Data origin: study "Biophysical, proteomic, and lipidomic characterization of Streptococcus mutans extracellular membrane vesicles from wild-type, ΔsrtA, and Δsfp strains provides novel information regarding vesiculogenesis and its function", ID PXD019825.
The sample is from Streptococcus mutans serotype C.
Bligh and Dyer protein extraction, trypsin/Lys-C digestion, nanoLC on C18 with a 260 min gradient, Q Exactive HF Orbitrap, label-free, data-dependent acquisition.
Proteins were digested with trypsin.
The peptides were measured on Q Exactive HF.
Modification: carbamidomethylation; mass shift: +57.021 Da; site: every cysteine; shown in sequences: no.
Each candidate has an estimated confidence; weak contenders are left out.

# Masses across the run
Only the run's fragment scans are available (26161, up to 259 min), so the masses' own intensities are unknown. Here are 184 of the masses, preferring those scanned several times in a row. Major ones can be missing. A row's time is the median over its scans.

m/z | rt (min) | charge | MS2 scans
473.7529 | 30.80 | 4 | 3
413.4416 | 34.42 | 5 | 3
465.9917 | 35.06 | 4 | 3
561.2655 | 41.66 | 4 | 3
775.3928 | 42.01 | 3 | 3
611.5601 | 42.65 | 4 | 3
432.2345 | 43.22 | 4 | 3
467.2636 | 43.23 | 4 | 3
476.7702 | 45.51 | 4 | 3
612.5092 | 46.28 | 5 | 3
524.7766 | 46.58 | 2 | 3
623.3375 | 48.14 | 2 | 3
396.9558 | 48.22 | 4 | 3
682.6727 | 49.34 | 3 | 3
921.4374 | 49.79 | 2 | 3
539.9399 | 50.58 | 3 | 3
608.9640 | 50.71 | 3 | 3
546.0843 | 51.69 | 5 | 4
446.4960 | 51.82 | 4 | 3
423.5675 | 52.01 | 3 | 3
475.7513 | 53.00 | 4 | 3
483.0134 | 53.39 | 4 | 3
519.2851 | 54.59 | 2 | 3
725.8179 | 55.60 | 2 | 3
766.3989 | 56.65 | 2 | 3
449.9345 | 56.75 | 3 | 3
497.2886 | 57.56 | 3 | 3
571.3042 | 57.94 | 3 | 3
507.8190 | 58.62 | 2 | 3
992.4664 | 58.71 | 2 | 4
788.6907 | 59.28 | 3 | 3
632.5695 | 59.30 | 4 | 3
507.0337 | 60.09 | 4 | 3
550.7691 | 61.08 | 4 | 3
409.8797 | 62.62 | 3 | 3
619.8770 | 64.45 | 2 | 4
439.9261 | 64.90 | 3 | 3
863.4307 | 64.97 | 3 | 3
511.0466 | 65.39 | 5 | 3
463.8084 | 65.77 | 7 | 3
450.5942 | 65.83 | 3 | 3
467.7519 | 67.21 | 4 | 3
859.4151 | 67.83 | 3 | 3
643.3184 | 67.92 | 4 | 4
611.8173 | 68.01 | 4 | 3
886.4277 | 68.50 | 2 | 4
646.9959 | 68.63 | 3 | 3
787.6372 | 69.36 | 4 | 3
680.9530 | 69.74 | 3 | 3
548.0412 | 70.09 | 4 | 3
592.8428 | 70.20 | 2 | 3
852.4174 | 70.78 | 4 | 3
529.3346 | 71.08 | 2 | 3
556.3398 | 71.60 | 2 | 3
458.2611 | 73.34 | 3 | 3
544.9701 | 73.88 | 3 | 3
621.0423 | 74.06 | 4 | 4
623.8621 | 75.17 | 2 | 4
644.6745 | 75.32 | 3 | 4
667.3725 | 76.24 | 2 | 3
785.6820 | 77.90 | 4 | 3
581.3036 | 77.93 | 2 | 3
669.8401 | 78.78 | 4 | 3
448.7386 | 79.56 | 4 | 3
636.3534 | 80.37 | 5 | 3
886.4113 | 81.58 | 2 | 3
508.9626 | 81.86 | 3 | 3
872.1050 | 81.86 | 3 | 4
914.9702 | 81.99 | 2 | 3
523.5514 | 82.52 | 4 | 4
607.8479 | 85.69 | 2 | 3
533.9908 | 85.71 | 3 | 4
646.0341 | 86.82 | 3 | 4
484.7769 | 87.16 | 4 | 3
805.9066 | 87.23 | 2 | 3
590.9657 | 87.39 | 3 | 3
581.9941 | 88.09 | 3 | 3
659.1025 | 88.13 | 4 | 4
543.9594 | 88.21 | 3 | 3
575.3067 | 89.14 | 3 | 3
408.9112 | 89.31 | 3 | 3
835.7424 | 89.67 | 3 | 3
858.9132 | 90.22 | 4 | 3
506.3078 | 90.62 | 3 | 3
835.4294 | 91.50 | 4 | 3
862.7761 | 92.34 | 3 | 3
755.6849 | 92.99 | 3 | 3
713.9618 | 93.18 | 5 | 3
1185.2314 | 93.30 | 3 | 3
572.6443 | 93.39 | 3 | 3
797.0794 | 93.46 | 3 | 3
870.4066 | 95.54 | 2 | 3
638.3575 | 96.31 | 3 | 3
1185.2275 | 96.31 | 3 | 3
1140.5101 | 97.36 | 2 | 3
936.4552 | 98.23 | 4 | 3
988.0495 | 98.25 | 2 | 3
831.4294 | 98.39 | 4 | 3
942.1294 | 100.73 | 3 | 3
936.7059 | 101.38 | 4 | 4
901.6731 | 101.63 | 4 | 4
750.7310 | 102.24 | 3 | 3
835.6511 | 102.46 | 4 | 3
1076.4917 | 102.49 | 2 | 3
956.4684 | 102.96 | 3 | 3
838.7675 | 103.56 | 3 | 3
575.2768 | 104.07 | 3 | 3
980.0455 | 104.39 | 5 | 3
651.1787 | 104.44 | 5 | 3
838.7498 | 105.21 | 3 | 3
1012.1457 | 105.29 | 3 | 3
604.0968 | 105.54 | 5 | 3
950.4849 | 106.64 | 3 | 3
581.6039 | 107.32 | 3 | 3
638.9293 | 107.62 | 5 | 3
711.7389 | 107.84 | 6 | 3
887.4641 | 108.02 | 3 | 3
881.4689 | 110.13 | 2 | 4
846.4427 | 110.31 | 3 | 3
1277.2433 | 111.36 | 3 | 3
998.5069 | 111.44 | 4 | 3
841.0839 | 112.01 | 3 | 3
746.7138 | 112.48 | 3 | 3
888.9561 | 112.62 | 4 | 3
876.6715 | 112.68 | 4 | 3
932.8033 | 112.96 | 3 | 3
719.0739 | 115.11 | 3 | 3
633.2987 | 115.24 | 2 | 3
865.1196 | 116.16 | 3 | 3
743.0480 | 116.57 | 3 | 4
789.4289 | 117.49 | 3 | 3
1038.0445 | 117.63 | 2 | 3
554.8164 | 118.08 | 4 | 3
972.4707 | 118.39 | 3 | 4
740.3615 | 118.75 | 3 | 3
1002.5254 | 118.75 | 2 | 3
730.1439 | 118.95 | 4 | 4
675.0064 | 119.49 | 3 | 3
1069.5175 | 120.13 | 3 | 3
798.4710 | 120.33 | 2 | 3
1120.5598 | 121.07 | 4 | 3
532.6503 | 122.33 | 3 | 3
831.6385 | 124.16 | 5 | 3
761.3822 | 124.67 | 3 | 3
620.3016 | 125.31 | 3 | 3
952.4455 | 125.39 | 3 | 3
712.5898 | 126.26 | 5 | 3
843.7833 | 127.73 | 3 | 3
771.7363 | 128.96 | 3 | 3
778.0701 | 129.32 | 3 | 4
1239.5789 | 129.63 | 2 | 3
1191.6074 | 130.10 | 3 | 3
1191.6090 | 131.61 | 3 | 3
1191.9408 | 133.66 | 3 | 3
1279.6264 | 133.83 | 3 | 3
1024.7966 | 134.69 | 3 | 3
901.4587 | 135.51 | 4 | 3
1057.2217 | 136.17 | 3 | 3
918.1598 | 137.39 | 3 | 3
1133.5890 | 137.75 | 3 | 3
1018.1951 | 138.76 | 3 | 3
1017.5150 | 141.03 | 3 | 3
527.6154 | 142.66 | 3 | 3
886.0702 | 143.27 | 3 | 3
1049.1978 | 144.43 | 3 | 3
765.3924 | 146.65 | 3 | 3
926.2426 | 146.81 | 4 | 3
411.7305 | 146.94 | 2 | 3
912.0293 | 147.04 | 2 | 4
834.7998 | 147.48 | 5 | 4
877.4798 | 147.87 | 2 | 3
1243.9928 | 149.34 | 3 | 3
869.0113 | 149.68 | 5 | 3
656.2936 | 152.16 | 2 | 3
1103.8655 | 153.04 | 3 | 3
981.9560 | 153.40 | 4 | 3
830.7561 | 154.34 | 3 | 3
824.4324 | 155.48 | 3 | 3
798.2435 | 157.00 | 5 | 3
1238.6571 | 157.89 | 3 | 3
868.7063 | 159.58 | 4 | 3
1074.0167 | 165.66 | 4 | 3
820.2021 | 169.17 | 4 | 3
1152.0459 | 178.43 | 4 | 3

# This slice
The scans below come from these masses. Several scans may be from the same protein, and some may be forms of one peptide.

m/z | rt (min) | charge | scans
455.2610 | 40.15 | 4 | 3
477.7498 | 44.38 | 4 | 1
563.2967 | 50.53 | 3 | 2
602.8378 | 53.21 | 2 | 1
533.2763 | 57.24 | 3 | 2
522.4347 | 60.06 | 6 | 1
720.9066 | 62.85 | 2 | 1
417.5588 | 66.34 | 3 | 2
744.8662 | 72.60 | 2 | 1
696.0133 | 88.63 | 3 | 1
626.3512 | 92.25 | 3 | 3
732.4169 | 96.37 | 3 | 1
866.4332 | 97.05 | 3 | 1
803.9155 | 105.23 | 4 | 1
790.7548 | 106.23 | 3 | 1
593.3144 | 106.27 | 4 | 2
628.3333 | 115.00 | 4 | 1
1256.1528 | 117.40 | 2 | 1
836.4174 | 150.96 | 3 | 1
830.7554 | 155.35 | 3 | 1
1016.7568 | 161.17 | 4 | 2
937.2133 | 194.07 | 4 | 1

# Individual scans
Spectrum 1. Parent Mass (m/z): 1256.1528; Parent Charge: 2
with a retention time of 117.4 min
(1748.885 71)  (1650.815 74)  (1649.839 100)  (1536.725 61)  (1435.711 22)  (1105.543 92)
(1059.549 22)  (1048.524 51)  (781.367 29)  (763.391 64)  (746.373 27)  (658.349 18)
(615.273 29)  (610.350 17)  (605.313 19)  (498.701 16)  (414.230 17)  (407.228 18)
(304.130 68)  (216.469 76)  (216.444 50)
Assigned peaks: 781.37 is y7, 1048.52 is y10 +PGI, 1105.54 is y11 +G, 1435.71 is y14 +TTQ, 1536.73 is y15 +T, 1649.84 is y16 +L, 1748.89 is y17 +V, 763.39 is b7, 304.13 is b3-H2O, 746.37 is b7-NH3, 1059.55 is b10-NH3, 414.23 is internal KVDA, 610.35 is internal PGIKVD
Peptide matches:
* GTYITNLVLTTTQGPGIKVDAN[Deamidated]SF, 80%
Source protein: Large ribosomal subunit protein uL1 (rplA, Q8DSY0), if the peptide is right

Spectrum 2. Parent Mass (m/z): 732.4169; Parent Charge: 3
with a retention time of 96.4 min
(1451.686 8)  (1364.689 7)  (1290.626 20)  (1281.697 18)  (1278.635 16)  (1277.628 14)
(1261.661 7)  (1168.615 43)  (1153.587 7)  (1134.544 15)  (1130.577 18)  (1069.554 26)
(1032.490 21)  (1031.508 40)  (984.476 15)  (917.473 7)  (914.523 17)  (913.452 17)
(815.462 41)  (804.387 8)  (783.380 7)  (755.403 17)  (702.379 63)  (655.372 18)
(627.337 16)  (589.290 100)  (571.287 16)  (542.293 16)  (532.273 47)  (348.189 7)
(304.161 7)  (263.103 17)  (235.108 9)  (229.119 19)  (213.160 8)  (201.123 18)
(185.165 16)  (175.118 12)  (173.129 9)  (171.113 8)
Assigned peaks: 348.19 is y4, 532.27 is y6 +PS, 589.29 is y7 +G, 702.38 is y8 +I, 815.46 is y9 +I, 914.52 is y10 +V, 171.11 is b2 +GI, 627.34 is b6, 1069.55 is b10, 1168.62 is b11 +V, 1281.70 is b12 +L, 571.29 is y7-H2O, 185.17 is internal VL-CO, 201.12 is internal ID-CO, 213.16 is internal VL, 229.12 is internal ID
Peptide matches:
* GIDLDIKQGEVLVIIGPSGSGK, 90%
Source protein: Amino acid ABC transporter ATP-binding protein (IGS65_005115, A0AAX1K0P0)

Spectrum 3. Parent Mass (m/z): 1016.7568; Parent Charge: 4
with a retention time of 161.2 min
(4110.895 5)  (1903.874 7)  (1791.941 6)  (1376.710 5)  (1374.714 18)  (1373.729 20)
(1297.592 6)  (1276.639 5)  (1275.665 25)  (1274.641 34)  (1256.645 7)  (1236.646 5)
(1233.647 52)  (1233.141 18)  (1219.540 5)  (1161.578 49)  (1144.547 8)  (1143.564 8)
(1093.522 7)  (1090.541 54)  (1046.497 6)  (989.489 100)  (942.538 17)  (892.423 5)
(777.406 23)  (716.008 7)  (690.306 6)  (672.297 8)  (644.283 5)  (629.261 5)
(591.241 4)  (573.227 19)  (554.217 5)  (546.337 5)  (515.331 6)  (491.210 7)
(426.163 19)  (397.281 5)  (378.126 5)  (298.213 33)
Assigned peaks: 515.33 is y5, 777.41 is y7 +MM, 892.42 is y8 +D, 989.49 is y9 +P, 1090.54 is y10 +T, 1161.58 is y11 +A, 1274.64 is y12 +I, 1373.73 is y13 +V, 591.24 is b6, 690.31 is b7 +V, 1143.56 is y11-H2O, 1144.55 is y11-NH3, 1256.65 is y12-H2O, 426.16 is b5-H2O, 573.23 is b6-H2O, 672.30 is b7-H2O, 378.13 is internal DFD, 491.21 is internal LDFD
Peptide matches:
* EAGADFVGEDDLVQKINGGWLDFDVVIATPDMMAIVGR, 90%
Source protein: Large ribosomal subunit protein uL1 (rplA, Q8DSY0)

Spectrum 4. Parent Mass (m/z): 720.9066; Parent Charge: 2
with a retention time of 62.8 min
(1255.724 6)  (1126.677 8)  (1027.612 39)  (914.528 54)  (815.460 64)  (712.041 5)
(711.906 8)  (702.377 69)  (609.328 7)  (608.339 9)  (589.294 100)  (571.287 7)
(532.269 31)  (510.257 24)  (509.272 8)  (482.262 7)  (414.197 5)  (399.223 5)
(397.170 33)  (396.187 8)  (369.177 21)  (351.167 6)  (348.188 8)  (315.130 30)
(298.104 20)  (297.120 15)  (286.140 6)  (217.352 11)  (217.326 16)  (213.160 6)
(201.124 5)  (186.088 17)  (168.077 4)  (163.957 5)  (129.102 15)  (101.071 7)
Compared with scan 2, the neutral mass is about 754.43 Da lighter. Shared peaks include scan 2's y4, y6, y7, y8, y9 and y10. Moved by the same mass: scan 2's b10 to 315.13 (b3 here).
Assigned peaks: 348.19 is y4, 532.27 is y6 +PS, 589.29 is y7 +G, 702.38 is y8 +I, 815.46 is y9 +I, 914.53 is y10 +V, 1027.61 is y11 +L, 1126.68 is y12 +V, 1255.72 is y13 +E, 186.09 is b2 +QG, 315.13 is b3 +E, 414.20 is b4 +V, 129.10 is y1-H2O, 571.29 is y7-H2O, 168.08 is b2-H2O, 297.12 is b3-H2O, 298.10 is b3-NH3, 396.19 is b4-H2O, 397.17 is b4-NH3, 509.27 is b5-H2O, 510.26 is b5-NH3, 608.34 is b6-H2O, 609.33 is b6-NH3, 101.07 is a1, 711.91 is prec-H2O++, 213.16 is internal VL, 286.14 is internal GEV, 399.22 is internal GEVL
Peptide matches:
* QGEVLVIIGPSGSGK, 99%
Source protein: Amino acid ABC transporter ATP-binding protein (IGS65_005115, A0AAX1K0P0)

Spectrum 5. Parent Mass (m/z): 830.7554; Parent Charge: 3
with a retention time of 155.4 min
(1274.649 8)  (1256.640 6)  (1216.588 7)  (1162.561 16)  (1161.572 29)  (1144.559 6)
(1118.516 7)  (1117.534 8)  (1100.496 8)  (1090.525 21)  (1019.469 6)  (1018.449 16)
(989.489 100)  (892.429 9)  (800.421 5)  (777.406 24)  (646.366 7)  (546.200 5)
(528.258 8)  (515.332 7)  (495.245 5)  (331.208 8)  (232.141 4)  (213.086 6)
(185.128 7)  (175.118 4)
Against scan 3, the neutral mass is about 1573.75 Da lighter. The peaks in common include scan 3's y5, y7, y8, y9, y10, y11 and y12.
Assigned peaks: 175.12 is y1 +R, 232.14 is y2 +G, 331.21 is y3 +V, 515.33 is y5 +AI, 646.37 is y6 +M, 777.41 is y7 +M, 892.43 is y8 +D, 989.49 is y9 +P, 495.25 is y9++, 1090.53 is y10 +T, 1161.57 is y11 +A, 1274.65 is y12 +I, 528.26 is b5, 1018.45 is b9, 1117.53 is b10 +V, 1216.59 is b11 +V, 1144.56 is y11-NH3, 1256.64 is y12-H2O, 1100.50 is b10-NH3, 185.13 is internal IA, 213.09 is internal PD, 546.20 is internal PDMMA
Peptide matches:
* INGGWLDFDVVIATPDMMAIVGR, 99%
Source protein: Large ribosomal subunit protein uL1 (rplA, Q8DSY0)

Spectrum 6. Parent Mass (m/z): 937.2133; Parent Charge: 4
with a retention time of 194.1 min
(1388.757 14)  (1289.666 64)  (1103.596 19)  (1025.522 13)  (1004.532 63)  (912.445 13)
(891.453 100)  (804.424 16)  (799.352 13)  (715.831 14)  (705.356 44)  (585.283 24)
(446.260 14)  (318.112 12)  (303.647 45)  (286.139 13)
Assigned peaks: 446.26 is y4, 705.36 is y6 +MQ, 804.42 is y7 +V, 891.45 is y8 +S, 1004.53 is y9 +L, 1103.60 is y10 +V, 1289.67 is y12 +GE, 1388.76 is y13 +V, 799.35 is b8, 912.45 is b9 +L, 1025.52 is b10 +L, 286.14 is internal PTS, 318.11 is internal AMD, 585.28 is internal PTSALD
Peptide matches:
* GLAMDPDVLLFDEPTSALDPEMVGEVLSVMQDLAK, 90%
Source protein: Amino acid ABC transporter ATP-binding protein (IGS65_005115, A0AAX1K0P0)

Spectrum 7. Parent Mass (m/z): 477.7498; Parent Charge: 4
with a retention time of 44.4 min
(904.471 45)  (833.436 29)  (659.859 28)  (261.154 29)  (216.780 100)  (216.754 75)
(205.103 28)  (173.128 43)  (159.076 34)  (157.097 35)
Assigned peaks: 261.15 is y3 +GGK, 833.44 is y8, 904.47 is y9 +A, 159.08 is b2 +TG
Peptide matches:
* TGTVTMDVAKAVEESKGGK, 60%
Source protein: Large ribosomal subunit protein uL1 (rplA, Q8DSY0), if the peptide is right

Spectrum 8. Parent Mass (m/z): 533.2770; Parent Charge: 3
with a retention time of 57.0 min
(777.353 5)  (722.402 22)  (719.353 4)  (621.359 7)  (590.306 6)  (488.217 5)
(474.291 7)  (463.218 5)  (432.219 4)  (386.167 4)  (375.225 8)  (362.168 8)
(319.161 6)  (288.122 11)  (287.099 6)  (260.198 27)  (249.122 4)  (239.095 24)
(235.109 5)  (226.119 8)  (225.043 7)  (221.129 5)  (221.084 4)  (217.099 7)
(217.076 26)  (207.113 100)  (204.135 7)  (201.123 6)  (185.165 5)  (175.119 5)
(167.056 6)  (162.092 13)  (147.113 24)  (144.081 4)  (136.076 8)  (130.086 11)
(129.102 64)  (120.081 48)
Assigned peaks: 147.11 is y1 +K, 260.20 is y2 +I, 375.23 is y3 +D, 474.29 is y4 +V, 621.36 is y5 +F, 722.40 is y6 +T, 235.11 is b2 +SF, 777.35 is b7, 129.10 is y1-H2O, 130.09 is y1-NH3, 217.10 is b2-H2O, 207.11 is a2, 201.12 is internal VT, 221.13 is internal TF-CO, 249.12 is internal TF, 463.22 is internal TFVD, 120.08 is imm. F
Peptide matches:
* SFGDKNQVTFVDIK, 99%
Source protein: DUF3137 domain-containing protein (IGS65_007945, A0AAX1K1G5)

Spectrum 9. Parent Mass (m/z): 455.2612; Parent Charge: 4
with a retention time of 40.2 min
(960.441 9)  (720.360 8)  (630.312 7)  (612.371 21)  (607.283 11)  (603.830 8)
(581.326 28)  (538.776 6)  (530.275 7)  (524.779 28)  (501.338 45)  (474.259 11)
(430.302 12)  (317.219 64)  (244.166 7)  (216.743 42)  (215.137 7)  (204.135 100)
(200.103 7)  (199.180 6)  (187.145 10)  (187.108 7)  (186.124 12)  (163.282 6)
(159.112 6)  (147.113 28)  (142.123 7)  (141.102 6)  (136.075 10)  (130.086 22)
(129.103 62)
Assigned peaks: 147.11 is y1 +K, 204.14 is y2 +G, 317.22 is y3 +I, 159.11 is y3++, 430.30 is y4 +I, 501.34 is y5 +A, 215.14 is b2 +IT, 720.36 is b6, 129.10 is y1-H2O, 130.09 is y1-NH3, 186.12 is y2-H2O, 187.11 is y2-NH3, 612.37 is y6-NH3, 187.15 is a2, 200.10 is internal QA, 136.08 is imm. Y
Peptide matches:
* ITYRADKAGNVQAIIGK, 90%
Source protein: a variant or close relative of Large ribosomal subunit protein uL1 (rplA, Q8DSY0)

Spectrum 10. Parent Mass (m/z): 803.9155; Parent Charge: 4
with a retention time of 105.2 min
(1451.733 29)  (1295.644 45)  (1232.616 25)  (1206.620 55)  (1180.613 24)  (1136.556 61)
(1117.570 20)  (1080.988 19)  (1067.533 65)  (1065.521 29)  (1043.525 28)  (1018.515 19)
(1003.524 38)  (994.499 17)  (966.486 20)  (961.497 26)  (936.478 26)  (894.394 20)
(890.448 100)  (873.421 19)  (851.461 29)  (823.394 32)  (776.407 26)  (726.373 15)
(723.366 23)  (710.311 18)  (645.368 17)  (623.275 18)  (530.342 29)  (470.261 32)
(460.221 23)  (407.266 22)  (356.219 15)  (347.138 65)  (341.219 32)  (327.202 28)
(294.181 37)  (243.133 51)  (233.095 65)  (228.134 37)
Assigned peaks: 294.18 is y2 +FK, 407.27 is y3 +I, 723.37 is y6 +SND, 851.46 is y7 +K, 966.49 is y8 +D, 1067.53 is y9 +T, 1180.61 is y10 +I, 1295.64 is y11 +D, 1451.73 is y13 +GV, 726.37 is y13++, 1043.53 is y19++, 1206.62 is y22++ +PTK, 233.10 is b2 +TM, 347.14 is b3 +N, 460.22 is b4 +L, 228.13 is internal NL, 243.13 is internal LE, 327.20 is internal PTK, 341.22 is internal NLL, 356.22 is internal LLE, 470.26 is internal NLLE
Peptide matches:
* TMNLLEVPTKGSITFEGVDITDKSNDIFK, 99%
Source protein: Amino acid ABC transporter ATP-binding protein (IGS65_005115, A0AAX1K0P0)

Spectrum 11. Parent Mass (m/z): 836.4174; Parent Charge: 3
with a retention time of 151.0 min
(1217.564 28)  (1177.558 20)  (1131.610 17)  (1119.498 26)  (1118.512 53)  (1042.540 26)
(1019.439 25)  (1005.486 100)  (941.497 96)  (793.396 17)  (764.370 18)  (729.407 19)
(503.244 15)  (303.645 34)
Assigned peaks: 793.40 is y7, 1005.49 is y9 +PD, 503.24 is y9++, 1177.56 is y11 +AT, 1019.44 is b9, 1118.51 is b10 +V, 1217.56 is b11 +V, 729.41 is y7-CH4SO
Peptide matches:
* IN[Deamidated]GGWLDFDVVIATPDMM[Oxidation]AIVGR, 45%
* IN[Deamidated]GGWLDFDVVIATPDM[Oxidation]MAIVGR, 40%
Source protein: Large ribosomal subunit protein uL1 (rplA, Q8DSY0)

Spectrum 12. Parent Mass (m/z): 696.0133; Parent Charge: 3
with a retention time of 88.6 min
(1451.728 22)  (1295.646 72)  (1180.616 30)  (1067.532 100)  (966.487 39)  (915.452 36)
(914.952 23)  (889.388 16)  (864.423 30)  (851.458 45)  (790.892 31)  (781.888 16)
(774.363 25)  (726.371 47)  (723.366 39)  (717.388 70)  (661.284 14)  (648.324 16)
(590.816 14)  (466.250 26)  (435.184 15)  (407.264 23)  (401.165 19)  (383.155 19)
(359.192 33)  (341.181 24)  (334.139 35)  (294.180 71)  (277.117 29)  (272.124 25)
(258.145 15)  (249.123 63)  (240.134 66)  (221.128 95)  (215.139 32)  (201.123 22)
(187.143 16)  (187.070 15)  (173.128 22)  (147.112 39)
Compared with scan 10, the neutral mass is about 1126.61 Da lighter. Shared peaks include that scan's y6, y7, y8, y9, y10, y11, y13 and y13++.
Assigned peaks: 147.11 is y1 +K, 294.18 is y2 +F, 407.26 is y3 +I, 723.37 is y6 +SND, 851.46 is y7 +K, 966.49 is y8 +D, 1067.53 is y9 +T, 1180.62 is y10 +I, 590.82 is y10++, 1295.65 is y11 +D, 648.32 is y11++, 1451.73 is y13 +GV, 726.37 is y13++, 790.89 is y14++ +E, 864.42 is y15++ +F, 914.95 is y16++ +T, 258.15 is b3 +GSI, 359.19 is b4 +T, 781.89 is y14-H2O++, 240.13 is b3-H2O, 341.18 is b4-H2O, 774.36 is b15-NH3++, 173.13 is internal SI-CO, 187.07 is internal EG, 187.14 is internal IT-CO, 201.12 is internal SI, 215.14 is internal IT, 221.13 is internal TF-CO, 249.12 is internal TF, 272.12 is internal GVD, 277.12 is internal FE, 334.14 is internal FEG, 401.17 is internal EGVD, 435.18 is internal TFEG, 915.45 is y16++ isotope
Peptide matches:
* GSITFEGVDITDKSNDIFK, 99%
Source protein: Amino acid ABC transporter ATP-binding protein (IGS65_005115, A0AAX1K0P0)

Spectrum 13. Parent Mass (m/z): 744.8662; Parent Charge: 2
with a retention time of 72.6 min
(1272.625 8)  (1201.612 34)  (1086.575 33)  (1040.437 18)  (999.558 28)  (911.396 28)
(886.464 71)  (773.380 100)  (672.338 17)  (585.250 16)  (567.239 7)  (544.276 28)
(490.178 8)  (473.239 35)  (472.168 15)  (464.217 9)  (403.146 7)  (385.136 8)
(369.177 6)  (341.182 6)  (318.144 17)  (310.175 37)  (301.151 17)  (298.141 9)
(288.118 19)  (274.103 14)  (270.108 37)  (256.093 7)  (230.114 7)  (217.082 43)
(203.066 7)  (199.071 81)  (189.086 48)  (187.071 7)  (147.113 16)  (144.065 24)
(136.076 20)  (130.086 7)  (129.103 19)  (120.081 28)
Assigned peaks: 147.11 is y1 +K, 310.18 is y2 +Y, 473.24 is y3 +Y, 544.28 is y4 +A, 672.34 is y5 +Q, 773.38 is y6 +T, 886.46 is y7 +I, 999.56 is y8 +L, 1086.58 is y9 +S, 1201.61 is y10 +D, 1272.63 is y11 +A, 217.08 is b2 +DT, 288.12 is b3 +A, 403.15 is b4 +D, 490.18 is b5 +S, 129.10 is y1-H2O, 130.09 is y1-NH3, 199.07 is b2-H2O, 270.11 is b3-H2O, 385.14 is b4-H2O, 472.17 is b5-H2O, 585.25 is b6-H2O, 189.09 is a2, 187.07 is internal AD, 203.07 is internal DS, 230.11 is internal TQ, 256.09 is internal ADS-H2O, 274.10 is internal ADS, 301.15 is internal TQA, 464.22 is internal TQAY, 136.08 is imm. Y
Peptide matches:
* DTADSLITQAYYK, 99%
Source protein: TcaA 4th domain-containing protein (SMU_502, Q8DVI6)

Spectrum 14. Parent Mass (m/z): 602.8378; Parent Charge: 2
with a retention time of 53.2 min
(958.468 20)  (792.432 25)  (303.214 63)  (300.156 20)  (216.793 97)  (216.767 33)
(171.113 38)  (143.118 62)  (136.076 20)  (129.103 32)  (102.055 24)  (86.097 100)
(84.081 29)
Assigned peaks: 303.21 is y2 +KR, 792.43 is y6, 171.11 is b2 +GL, 300.16 is b3 +E, 143.12 is a2, 84.08 is imm. K-NH3, 86.10 is imm. L/I, 102.06 is imm. E
Peptide matches:
* GLELFINDKR, 90%
Source protein: TcaA 4th domain-containing protein (SMU_502, Q8DVI6)

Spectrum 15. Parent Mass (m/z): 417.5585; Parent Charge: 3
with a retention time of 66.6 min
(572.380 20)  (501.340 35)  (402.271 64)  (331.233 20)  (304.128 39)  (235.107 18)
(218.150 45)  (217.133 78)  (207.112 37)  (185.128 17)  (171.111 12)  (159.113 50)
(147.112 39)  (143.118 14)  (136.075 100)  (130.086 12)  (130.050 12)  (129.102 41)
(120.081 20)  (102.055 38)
Assigned peaks: 147.11 is y1 +K, 218.15 is y2 +A, 331.23 is y3 +L, 402.27 is y4 +A, 501.34 is y5 +V, 572.38 is y6 +A, 235.11 is b2 +AY, 129.10 is y1-H2O, 130.09 is y1-NH3, 304.13 is b3-H2O, 207.11 is a2, 143.12 is internal AV-CO, 171.11 is internal AV, 185.13 is internal AL, 102.06 is imm. E, 136.08 is imm. Y
Peptide matches:
* AYSVEEAVALAK, 99%
Source protein: Large ribosomal subunit protein uL1 (rplA, Q8DSY0)

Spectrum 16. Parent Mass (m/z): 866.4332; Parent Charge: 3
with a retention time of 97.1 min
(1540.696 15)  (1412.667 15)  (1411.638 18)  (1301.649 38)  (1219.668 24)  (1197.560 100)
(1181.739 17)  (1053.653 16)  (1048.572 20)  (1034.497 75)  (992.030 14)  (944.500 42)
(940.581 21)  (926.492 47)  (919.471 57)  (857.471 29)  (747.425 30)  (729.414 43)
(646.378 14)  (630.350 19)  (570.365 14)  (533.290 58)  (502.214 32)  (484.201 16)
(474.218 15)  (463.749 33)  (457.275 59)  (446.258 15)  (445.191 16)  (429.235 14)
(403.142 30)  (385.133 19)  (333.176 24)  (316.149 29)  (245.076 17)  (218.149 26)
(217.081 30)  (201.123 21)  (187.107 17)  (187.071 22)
Assigned peaks: 218.15 is y2 +AK, 333.18 is y3 +D, 446.26 is y4 +L, 533.29 is y5 +S, 646.38 is y6 +I, 747.43 is y7 +T, 919.47 is y9 +GD, 1034.50 is y10 +D, 1197.56 is y11 +Y, 1411.64 is y13 +DV, 1540.70 is y14 +E, 630.35 is b6, 729.41 is b7 +V, 857.47 is b8 +Q, 429.24 is b8++, 944.50 is b9 +S, 1301.65 is b12 +IED, 201.12 is y2-NH3, 316.15 is y3-NH3, 926.49 is b9-H2O, 463.75 is b9-H2O++, 187.07 is internal DA, 217.08 is internal SE, 245.08 is internal ED, 445.19 is internal SIED
Peptide matches:
* ATLKSEVQSIEDVYDGDTISLDAK, 99%
Source protein: TcaA 4th domain-containing protein (SMU_502, Q8DVI6)

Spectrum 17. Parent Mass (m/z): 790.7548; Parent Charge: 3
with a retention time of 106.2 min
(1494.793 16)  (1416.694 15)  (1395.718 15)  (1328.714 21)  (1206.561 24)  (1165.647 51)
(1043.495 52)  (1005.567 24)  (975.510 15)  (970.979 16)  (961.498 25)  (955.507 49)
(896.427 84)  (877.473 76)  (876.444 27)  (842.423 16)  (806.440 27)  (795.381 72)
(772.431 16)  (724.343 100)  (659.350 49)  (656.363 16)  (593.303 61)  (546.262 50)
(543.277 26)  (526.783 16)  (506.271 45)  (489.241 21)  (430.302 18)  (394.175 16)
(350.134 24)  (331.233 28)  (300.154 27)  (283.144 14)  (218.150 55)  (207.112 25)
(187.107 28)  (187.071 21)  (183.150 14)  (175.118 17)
Assigned peaks: 218.15 is y2 +AK, 331.23 is y3 +I, 430.30 is y4 +V, 806.44 is y7 +FND, 877.47 is y8 +A, 1005.57 is y9 +K, 1395.72 is y12 +ENF, 1494.79 is y13 +V, 187.11 is b2 +VS, 876.44 is b8, 975.51 is b9 +V, 970.98 is b17++, 350.13 is internal SFD
Peptide matches:
* VSFDADKLVENFKAFNDVIAK, 90%
Source protein: Large ribosomal subunit protein uL1 (rplA, Q8DSY0)
Another precursor seems to contribute: GTIFVNPGTEVYEGMIIGENAR/3 at m/z 789.73, with 175.12 is y1, 489.24 is y4, 546.26 is y5, 659.35 is y6, 772.43 is y7

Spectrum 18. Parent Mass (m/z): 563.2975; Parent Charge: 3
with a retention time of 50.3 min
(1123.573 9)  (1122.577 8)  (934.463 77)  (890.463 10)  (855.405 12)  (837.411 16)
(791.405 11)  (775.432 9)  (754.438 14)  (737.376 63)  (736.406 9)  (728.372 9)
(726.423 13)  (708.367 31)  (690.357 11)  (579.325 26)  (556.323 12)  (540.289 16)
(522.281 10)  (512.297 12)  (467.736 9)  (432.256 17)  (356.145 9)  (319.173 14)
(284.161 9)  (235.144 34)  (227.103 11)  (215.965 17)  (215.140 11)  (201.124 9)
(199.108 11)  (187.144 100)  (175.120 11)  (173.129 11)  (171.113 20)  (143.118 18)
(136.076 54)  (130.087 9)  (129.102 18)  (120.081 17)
Assigned peaks: 175.12 is y1 +R, 319.17 is y3 +SG, 432.26 is y4 +I, 579.33 is y5 +F, 708.37 is y6 +E, 837.41 is y7 +E, 934.46 is y8 +P, 467.74 is y8++, 737.38 is y13++, 215.14 is b2 +TI, 556.32 is b5 +GRQ, 690.36 is y6-H2O, 728.37 is y13-H2O++, 736.41 is b7-H2O, 187.14 is a2, 143.12 is internal IG-CO, 171.11 is internal IG, 173.13 is internal IS-CO, 199.11 is internal PT, 201.12 is internal IS, 227.10 is internal PE, 356.15 is internal PEE, 120.08 is imm. F
Peptide matches:
* TIGRQPTPEEFISGR, 99%
Source protein: TcaA 4th domain-containing protein (SMU_502, Q8DVI6)

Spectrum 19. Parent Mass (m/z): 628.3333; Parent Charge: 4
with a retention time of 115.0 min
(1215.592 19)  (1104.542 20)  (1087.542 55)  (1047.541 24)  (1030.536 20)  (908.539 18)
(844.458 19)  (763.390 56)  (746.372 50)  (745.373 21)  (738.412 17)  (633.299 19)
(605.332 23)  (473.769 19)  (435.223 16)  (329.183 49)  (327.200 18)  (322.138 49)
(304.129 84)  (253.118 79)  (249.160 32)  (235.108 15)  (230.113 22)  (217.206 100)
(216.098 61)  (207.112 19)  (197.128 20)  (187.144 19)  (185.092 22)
Assigned peaks: 253.12 is y2 +SF, 1047.54 is y10, 1104.54 is y11 +G, 322.14 is b3 +GTY, 435.22 is b4 +I, 763.39 is b7 +TNL, 235.11 is y2-H2O, 1030.54 is y10-NH3, 1087.54 is y11-NH3, 1215.59 is y12-NH3, 304.13 is b3-H2O, 633.30 is b6-NH3, 745.37 is b7-H2O, 746.37 is b7-NH3, 844.46 is b8-H2O, 216.10 is internal TN, 230.11 is internal TQ, 327.20 is internal NLV
Peptide matches:
* GTYITNLVLTTTQGPGIKVDANSF, 60%
Source protein: Large ribosomal subunit protein uL1 (rplA, Q8DSY0), if the peptide is right

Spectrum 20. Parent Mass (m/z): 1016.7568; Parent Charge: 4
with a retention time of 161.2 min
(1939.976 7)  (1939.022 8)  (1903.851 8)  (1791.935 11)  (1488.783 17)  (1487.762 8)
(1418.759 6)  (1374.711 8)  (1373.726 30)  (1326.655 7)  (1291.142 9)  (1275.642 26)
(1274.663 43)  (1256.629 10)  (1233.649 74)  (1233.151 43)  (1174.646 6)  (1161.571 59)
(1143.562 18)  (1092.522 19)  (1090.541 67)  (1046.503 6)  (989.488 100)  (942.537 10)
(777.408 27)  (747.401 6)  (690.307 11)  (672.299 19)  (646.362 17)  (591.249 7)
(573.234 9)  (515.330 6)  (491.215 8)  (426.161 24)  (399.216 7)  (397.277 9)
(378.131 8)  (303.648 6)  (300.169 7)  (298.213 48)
The same precursor as scan 3 and at about the same time. Recurring here: scan 3's b7, y5, y7, y9, y10, y11, y12 and y13.
Assigned peaks: 515.33 is y5, 646.36 is y6 +M, 777.41 is y7 +M, 989.49 is y9 +PD, 1090.54 is y10 +T, 1161.57 is y11 +A, 1274.66 is y12 +I, 1373.73 is y13 +V, 591.25 is b6, 690.31 is b7 +V, 1143.56 is y11-H2O, 1256.63 is y12-H2O, 426.16 is b5-H2O, 573.23 is b6-H2O, 672.30 is b7-H2O, 300.17 is internal WL, 378.13 is internal DFD, 491.22 is internal LDFD
Peptide matches:
* EAGADFVGEDDLVQKINGGWLDFDVVIATPDMMAIVGR, 90%
Source protein: Large ribosomal subunit protein uL1 (rplA, Q8DSY0)

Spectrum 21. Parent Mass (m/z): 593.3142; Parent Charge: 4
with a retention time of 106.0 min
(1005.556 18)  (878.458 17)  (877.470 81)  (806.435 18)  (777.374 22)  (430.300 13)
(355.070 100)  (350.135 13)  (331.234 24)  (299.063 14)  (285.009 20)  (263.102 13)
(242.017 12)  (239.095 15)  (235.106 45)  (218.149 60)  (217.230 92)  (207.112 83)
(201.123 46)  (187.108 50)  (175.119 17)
The same neutral mass as scan 17, in a different charge state and at about the same time. The peaks in common include scan 17's b2, y2, y3, y4, y7, y8 and y9.
Assigned peaks: 218.15 is y2 +AK, 331.23 is y3 +I, 430.30 is y4 +V, 806.44 is y7 +FND, 877.47 is y8 +A, 1005.56 is y9 +K, 187.11 is b2 +VS, 201.12 is y2-NH3, 350.14 is internal SFD
Peptide matches:
* VSFDADKLVENFKAFNDVIAK, 90%
Source protein: Large ribosomal subunit protein uL1 (rplA, Q8DSY0)

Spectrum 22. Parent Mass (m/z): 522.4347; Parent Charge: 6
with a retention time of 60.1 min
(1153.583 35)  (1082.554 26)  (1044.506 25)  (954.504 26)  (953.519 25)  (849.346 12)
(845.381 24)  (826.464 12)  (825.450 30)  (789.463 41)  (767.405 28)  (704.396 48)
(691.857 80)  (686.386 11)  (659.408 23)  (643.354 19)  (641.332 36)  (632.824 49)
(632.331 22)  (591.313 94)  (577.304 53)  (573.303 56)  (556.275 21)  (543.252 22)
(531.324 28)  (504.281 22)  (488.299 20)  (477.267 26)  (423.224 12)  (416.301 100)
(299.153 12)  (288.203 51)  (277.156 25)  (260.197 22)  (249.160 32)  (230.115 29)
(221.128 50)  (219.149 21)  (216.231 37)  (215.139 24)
Assigned peaks: 423.22 is y3 +FEK, 1044.51 is y9
Peptide matches:
* SFGDKNQVTFVDIKHQQIGGEQHIFEK, 60%
Source protein: DUF3137 domain-containing protein (IGS65_007945, A0AAX1K1G5), if the peptide is right

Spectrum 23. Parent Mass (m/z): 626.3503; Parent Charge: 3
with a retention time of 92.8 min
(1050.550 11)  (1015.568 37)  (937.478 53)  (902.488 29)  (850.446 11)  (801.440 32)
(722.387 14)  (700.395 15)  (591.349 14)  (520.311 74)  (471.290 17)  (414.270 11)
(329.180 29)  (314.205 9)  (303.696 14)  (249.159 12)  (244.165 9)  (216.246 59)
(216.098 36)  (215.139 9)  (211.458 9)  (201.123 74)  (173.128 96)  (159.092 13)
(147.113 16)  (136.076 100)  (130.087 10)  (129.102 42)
Assigned peaks: 147.11 is y1 +K, 414.27 is y4 +PGI, 471.29 is y5 +G, 700.40 is y7 +TQ, 801.44 is y8 +T, 902.49 is y9 +T, 1015.57 is y10 +L, 129.10 is y1-H2O, 130.09 is y1-NH3, 329.18 is internal ITN, 136.08 is imm. Y
Peptide matches:
* GTYITNLVLTTTQGPGIK, 90%
Source protein: Large ribosomal subunit protein uL1 (rplA, Q8DSY0)
Another precursor seems to contribute: SLLSQMAPYLK/2 at m/z 625.85, with 201.12 is b2, 314.21 is b3, 520.31 is y4, 591.35 is y5, 722.39 is y6, 850.45 is y7, 937.48 is y8

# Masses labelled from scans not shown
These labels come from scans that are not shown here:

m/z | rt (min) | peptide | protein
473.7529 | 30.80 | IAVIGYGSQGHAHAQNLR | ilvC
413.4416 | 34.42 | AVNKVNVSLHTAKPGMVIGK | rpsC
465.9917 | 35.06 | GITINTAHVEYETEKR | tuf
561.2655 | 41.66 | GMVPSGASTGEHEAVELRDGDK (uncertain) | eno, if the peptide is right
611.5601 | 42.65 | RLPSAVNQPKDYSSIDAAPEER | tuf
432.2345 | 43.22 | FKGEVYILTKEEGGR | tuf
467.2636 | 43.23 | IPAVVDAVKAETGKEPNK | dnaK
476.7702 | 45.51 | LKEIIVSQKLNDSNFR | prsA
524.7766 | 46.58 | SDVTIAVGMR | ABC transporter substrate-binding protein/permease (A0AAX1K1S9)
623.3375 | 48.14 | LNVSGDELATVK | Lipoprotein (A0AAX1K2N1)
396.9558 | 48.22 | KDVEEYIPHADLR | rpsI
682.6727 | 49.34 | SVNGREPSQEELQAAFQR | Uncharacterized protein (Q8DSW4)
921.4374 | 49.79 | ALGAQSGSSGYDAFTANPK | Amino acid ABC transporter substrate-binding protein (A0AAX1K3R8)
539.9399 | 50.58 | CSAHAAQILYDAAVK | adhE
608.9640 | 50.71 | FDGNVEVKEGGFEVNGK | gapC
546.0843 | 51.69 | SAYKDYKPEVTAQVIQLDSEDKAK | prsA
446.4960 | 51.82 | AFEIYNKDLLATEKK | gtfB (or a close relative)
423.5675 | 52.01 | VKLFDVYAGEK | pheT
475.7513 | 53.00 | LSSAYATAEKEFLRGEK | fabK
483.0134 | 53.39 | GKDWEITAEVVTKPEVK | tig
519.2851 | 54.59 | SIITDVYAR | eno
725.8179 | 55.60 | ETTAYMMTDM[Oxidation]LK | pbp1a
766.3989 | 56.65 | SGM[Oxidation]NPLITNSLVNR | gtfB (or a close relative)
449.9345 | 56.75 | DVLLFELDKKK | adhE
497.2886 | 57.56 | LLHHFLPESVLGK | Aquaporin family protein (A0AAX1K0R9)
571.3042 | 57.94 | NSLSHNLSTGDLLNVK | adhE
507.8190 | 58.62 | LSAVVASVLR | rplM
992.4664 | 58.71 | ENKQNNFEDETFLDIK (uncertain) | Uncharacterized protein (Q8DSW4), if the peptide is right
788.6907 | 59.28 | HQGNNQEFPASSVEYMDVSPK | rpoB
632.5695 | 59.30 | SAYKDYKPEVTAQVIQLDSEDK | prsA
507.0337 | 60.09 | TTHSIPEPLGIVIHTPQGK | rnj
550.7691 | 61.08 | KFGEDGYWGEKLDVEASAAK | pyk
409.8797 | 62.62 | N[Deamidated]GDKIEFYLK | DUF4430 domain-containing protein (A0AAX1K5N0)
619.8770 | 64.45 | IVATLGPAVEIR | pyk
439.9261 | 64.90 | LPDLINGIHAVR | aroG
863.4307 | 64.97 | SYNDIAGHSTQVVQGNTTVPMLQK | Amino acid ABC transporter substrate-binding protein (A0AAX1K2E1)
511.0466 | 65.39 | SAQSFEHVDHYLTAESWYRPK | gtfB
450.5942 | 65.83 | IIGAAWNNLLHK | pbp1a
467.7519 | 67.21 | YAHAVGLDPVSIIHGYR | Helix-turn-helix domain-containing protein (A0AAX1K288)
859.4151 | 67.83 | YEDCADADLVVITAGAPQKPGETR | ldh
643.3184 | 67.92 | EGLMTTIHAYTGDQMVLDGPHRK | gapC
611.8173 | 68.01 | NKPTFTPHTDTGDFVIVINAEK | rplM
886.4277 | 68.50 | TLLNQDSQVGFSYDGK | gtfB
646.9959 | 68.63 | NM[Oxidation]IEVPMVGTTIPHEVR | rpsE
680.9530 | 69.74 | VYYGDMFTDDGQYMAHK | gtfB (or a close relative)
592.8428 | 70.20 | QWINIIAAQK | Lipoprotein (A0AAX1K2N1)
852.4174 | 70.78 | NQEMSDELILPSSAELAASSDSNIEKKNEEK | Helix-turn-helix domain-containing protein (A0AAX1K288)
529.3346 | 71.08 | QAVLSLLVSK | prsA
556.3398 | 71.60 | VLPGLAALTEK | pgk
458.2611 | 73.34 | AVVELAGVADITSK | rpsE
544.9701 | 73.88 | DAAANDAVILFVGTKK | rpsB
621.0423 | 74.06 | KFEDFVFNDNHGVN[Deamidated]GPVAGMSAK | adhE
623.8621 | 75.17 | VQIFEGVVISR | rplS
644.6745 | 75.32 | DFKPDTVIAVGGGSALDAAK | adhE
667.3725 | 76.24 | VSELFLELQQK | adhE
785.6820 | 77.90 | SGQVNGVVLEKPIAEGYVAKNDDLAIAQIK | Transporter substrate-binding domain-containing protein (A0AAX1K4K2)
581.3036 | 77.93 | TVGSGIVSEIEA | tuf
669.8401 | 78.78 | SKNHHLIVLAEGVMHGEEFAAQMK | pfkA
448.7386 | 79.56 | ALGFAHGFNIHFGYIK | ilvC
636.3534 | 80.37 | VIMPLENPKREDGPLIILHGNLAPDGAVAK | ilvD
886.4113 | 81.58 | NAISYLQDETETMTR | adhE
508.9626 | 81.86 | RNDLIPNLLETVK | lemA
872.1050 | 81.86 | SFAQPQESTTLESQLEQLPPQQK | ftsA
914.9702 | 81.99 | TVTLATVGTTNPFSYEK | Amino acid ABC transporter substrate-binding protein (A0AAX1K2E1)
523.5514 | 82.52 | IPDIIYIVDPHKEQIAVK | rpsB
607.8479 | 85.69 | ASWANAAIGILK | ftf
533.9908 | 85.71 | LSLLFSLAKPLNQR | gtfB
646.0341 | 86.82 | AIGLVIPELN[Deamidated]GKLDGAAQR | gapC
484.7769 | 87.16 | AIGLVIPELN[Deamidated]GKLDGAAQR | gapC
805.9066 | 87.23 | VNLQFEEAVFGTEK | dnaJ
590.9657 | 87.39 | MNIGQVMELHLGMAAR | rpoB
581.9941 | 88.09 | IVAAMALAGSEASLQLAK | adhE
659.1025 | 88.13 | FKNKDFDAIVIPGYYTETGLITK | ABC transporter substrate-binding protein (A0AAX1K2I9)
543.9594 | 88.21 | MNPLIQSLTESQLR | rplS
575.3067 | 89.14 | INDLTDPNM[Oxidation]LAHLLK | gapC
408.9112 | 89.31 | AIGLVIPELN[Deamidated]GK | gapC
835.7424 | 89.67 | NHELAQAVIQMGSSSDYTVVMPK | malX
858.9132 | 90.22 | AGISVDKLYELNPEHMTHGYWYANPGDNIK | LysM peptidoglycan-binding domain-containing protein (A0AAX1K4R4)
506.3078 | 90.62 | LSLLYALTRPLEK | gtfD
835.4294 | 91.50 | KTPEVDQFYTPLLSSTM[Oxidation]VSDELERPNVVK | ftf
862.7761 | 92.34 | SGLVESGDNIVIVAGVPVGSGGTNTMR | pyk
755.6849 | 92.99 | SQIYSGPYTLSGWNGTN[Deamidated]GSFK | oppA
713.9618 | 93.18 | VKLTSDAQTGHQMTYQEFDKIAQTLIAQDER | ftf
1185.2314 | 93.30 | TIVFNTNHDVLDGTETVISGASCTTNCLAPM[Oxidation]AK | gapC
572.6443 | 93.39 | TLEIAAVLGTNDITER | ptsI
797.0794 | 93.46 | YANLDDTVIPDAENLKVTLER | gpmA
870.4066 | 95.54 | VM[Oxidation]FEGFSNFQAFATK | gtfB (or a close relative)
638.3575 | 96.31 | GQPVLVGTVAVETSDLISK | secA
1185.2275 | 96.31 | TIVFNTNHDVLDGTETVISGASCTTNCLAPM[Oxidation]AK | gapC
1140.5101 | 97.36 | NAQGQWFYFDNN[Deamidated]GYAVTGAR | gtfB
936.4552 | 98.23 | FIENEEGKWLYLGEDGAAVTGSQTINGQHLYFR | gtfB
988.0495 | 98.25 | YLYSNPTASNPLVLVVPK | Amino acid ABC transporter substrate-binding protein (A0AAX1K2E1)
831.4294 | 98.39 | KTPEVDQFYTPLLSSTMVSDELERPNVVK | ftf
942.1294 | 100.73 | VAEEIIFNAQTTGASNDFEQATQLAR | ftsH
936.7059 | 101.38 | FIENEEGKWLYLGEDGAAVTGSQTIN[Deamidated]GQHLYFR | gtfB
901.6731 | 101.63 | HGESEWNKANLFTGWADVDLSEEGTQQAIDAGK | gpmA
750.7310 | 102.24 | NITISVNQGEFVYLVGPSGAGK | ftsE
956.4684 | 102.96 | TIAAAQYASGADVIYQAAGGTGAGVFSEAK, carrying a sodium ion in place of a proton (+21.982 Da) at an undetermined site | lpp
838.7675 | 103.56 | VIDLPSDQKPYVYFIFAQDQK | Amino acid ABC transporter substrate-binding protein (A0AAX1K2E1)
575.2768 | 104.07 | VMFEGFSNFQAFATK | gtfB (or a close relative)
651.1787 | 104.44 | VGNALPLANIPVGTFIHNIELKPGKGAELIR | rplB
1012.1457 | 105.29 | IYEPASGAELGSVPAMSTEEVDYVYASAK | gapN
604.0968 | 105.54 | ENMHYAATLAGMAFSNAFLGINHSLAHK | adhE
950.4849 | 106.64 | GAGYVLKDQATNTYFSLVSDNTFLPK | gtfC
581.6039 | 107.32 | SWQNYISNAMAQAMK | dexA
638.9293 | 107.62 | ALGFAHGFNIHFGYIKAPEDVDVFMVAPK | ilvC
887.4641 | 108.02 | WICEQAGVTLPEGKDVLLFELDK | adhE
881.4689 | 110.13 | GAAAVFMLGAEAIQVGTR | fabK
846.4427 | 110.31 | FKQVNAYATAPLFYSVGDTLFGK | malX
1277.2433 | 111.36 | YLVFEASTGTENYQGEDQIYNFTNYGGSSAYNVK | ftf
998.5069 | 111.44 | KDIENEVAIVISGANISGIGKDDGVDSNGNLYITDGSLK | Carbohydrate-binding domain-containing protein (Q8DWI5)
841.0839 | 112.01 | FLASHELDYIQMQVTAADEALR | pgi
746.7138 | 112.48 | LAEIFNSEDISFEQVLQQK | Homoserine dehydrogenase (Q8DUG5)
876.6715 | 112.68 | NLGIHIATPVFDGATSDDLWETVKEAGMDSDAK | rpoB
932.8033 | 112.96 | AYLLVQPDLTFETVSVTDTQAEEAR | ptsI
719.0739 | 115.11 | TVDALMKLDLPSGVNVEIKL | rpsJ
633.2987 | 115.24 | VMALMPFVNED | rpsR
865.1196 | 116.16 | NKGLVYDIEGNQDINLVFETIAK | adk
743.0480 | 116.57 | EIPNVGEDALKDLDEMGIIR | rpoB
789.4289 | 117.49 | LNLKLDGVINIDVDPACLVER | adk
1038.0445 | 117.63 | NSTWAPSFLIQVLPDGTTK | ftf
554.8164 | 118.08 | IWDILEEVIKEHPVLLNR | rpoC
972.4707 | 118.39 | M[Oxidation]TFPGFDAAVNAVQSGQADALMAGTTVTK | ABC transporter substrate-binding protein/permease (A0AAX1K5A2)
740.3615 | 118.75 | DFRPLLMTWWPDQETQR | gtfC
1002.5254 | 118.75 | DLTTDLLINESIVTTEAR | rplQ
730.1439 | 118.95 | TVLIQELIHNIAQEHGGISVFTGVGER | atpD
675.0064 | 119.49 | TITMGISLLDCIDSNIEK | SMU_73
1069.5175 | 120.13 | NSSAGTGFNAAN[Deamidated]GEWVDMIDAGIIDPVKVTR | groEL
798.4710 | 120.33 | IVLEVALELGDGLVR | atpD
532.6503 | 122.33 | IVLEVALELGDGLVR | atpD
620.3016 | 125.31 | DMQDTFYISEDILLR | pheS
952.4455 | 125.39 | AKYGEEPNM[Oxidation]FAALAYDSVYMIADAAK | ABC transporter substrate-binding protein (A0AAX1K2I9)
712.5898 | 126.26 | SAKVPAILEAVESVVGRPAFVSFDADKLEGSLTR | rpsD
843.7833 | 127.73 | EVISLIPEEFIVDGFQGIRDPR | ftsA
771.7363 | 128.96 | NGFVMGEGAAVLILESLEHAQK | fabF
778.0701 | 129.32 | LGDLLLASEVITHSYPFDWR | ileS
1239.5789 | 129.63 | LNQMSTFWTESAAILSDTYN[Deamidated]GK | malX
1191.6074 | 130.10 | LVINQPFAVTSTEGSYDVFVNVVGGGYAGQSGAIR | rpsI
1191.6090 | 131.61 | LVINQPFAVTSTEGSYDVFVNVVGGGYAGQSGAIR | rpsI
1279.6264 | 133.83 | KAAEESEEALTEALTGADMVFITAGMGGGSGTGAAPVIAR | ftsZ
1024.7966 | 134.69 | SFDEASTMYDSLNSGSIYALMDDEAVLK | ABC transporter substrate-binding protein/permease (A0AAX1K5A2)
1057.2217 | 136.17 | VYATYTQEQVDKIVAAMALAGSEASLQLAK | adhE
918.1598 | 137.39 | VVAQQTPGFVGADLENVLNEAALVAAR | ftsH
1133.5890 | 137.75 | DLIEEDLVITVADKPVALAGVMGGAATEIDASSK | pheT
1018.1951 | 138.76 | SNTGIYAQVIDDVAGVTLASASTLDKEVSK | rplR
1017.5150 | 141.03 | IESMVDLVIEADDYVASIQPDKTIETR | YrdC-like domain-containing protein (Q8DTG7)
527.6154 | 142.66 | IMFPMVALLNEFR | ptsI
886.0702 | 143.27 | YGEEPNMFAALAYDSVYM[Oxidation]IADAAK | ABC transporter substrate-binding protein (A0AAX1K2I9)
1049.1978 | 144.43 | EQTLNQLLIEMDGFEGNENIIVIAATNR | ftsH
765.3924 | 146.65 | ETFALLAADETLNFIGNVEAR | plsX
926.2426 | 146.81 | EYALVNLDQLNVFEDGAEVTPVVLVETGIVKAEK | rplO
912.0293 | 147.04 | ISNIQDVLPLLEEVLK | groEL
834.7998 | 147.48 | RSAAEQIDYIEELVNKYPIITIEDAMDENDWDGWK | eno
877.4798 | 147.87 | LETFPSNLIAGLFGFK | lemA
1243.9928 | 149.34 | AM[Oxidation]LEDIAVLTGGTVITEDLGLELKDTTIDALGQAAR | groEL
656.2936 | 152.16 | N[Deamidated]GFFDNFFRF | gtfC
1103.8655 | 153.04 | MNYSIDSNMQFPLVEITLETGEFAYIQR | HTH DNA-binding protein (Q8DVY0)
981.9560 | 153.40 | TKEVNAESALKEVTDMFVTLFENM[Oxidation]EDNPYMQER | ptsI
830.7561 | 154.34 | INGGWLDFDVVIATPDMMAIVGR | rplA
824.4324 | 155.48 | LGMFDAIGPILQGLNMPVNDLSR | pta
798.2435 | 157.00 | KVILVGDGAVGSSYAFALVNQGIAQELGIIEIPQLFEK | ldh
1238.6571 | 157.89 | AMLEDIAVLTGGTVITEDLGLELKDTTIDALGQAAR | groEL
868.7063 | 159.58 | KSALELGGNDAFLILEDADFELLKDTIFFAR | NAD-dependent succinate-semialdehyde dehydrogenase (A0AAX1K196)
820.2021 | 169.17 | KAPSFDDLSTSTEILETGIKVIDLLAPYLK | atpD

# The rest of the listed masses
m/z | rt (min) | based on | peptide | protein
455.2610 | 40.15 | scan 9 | ITYRADKAGNVQAIIGK | a variant or close relative of rplA
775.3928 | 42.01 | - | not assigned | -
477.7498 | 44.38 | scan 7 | TGTVTMDVAKAVEESKGGK (uncertain) | rplA, if the peptide is right
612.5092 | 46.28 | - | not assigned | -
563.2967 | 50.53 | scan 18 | TIGRQPTPEEFISGR | TcaA 4th domain-containing protein (Q8DVI6)
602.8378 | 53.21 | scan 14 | GLELFINDKR | TcaA 4th domain-containing protein (Q8DVI6)
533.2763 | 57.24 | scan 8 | SFGDKNQVTFVDIK | DUF3137 domain-containing protein (A0AAX1K1G5)
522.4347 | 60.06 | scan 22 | SFGDKNQVTFVDIKHQQIGGEQHIFEK (uncertain) | DUF3137 domain-containing protein (A0AAX1K1G5), if the peptide is right
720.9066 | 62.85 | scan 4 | QGEVLVIIGPSGSGK | Amino acid ABC transporter ATP-binding protein (A0AAX1K0P0)
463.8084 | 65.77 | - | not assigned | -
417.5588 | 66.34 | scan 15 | AYSVEEAVALAK | rplA
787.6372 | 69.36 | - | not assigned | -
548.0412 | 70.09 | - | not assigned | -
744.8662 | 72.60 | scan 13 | DTADSLITQAYYK | TcaA 4th domain-containing protein (Q8DVI6)
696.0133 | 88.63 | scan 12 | GSITFEGVDITDKSNDIFK | Amino acid ABC transporter ATP-binding protein (A0AAX1K0P0)
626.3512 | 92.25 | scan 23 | GTYITNLVLTTTQGPGIK | rplA
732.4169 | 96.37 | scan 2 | GIDLDIKQGEVLVIIGPSGSGK | Amino acid ABC transporter ATP-binding protein (A0AAX1K0P0)
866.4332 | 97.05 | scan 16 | ATLKSEVQSIEDVYDGDTISLDAK | TcaA 4th domain-containing protein (Q8DVI6)
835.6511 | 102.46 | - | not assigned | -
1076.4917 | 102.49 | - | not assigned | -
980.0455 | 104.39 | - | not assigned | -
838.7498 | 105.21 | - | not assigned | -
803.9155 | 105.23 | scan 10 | TMNLLEVPTKGSITFEGVDITDKSNDIFK | Amino acid ABC transporter ATP-binding protein (A0AAX1K0P0)
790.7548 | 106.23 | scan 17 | VSFDADKLVENFKAFNDVIAK | rplA
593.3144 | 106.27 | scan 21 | VSFDADKLVENFKAFNDVIAK | rplA
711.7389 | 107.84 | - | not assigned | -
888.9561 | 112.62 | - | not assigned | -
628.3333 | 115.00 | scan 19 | GTYITNLVLTTTQGPGIKVDANSF (uncertain) | rplA, if the peptide is right
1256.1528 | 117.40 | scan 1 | GTYITNLVLTTTQGPGIKVDAN[Deamidated]SF (uncertain) | rplA, if the peptide is right
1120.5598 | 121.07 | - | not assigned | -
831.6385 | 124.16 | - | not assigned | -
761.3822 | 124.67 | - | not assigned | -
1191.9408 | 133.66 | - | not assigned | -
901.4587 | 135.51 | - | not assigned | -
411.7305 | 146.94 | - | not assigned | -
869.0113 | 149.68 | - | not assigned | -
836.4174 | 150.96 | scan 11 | IN[Deamidated]GGWLDFDVVIATPDMM[Oxidation]AIVGR (site uncertain) | rplA
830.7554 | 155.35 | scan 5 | INGGWLDFDVVIATPDMMAIVGR | rplA
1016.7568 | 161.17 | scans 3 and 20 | EAGADFVGEDDLVQKINGGWLDFDVVIATPDMMAIVGR | rplA
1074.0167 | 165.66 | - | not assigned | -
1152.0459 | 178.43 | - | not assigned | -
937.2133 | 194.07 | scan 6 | GLAMDPDVLLFDEPTSALDPEMVGEVLSVMQDLAK | Amino acid ABC transporter ATP-binding protein (A0AAX1K0P0)

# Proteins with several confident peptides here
- Scans 2, 4, 6, 10 and 12: 5 peptides of Amino acid ABC transporter ATP-binding protein (IGS65_005115, A0AAX1K0P0). These scans cover residues 23-44, 50-78 and 154-188 of its 244 residues.
- Scans 3, 5, 9, 11, 15, 17, 20, 21 and 23: 6 peptides of Large ribosomal subunit protein uL1 (rplA, Q8DSY0) or of its close relatives. Scans 1, 7 and 19 may belong here too.
- Scans 13, 14, 16 and 18: 4 peptides of TcaA 4th domain-containing protein (SMU_502, Q8DVI6). These scans cover residues 105-119, 268-277, 383-406 and 412-424 of its 566 residues.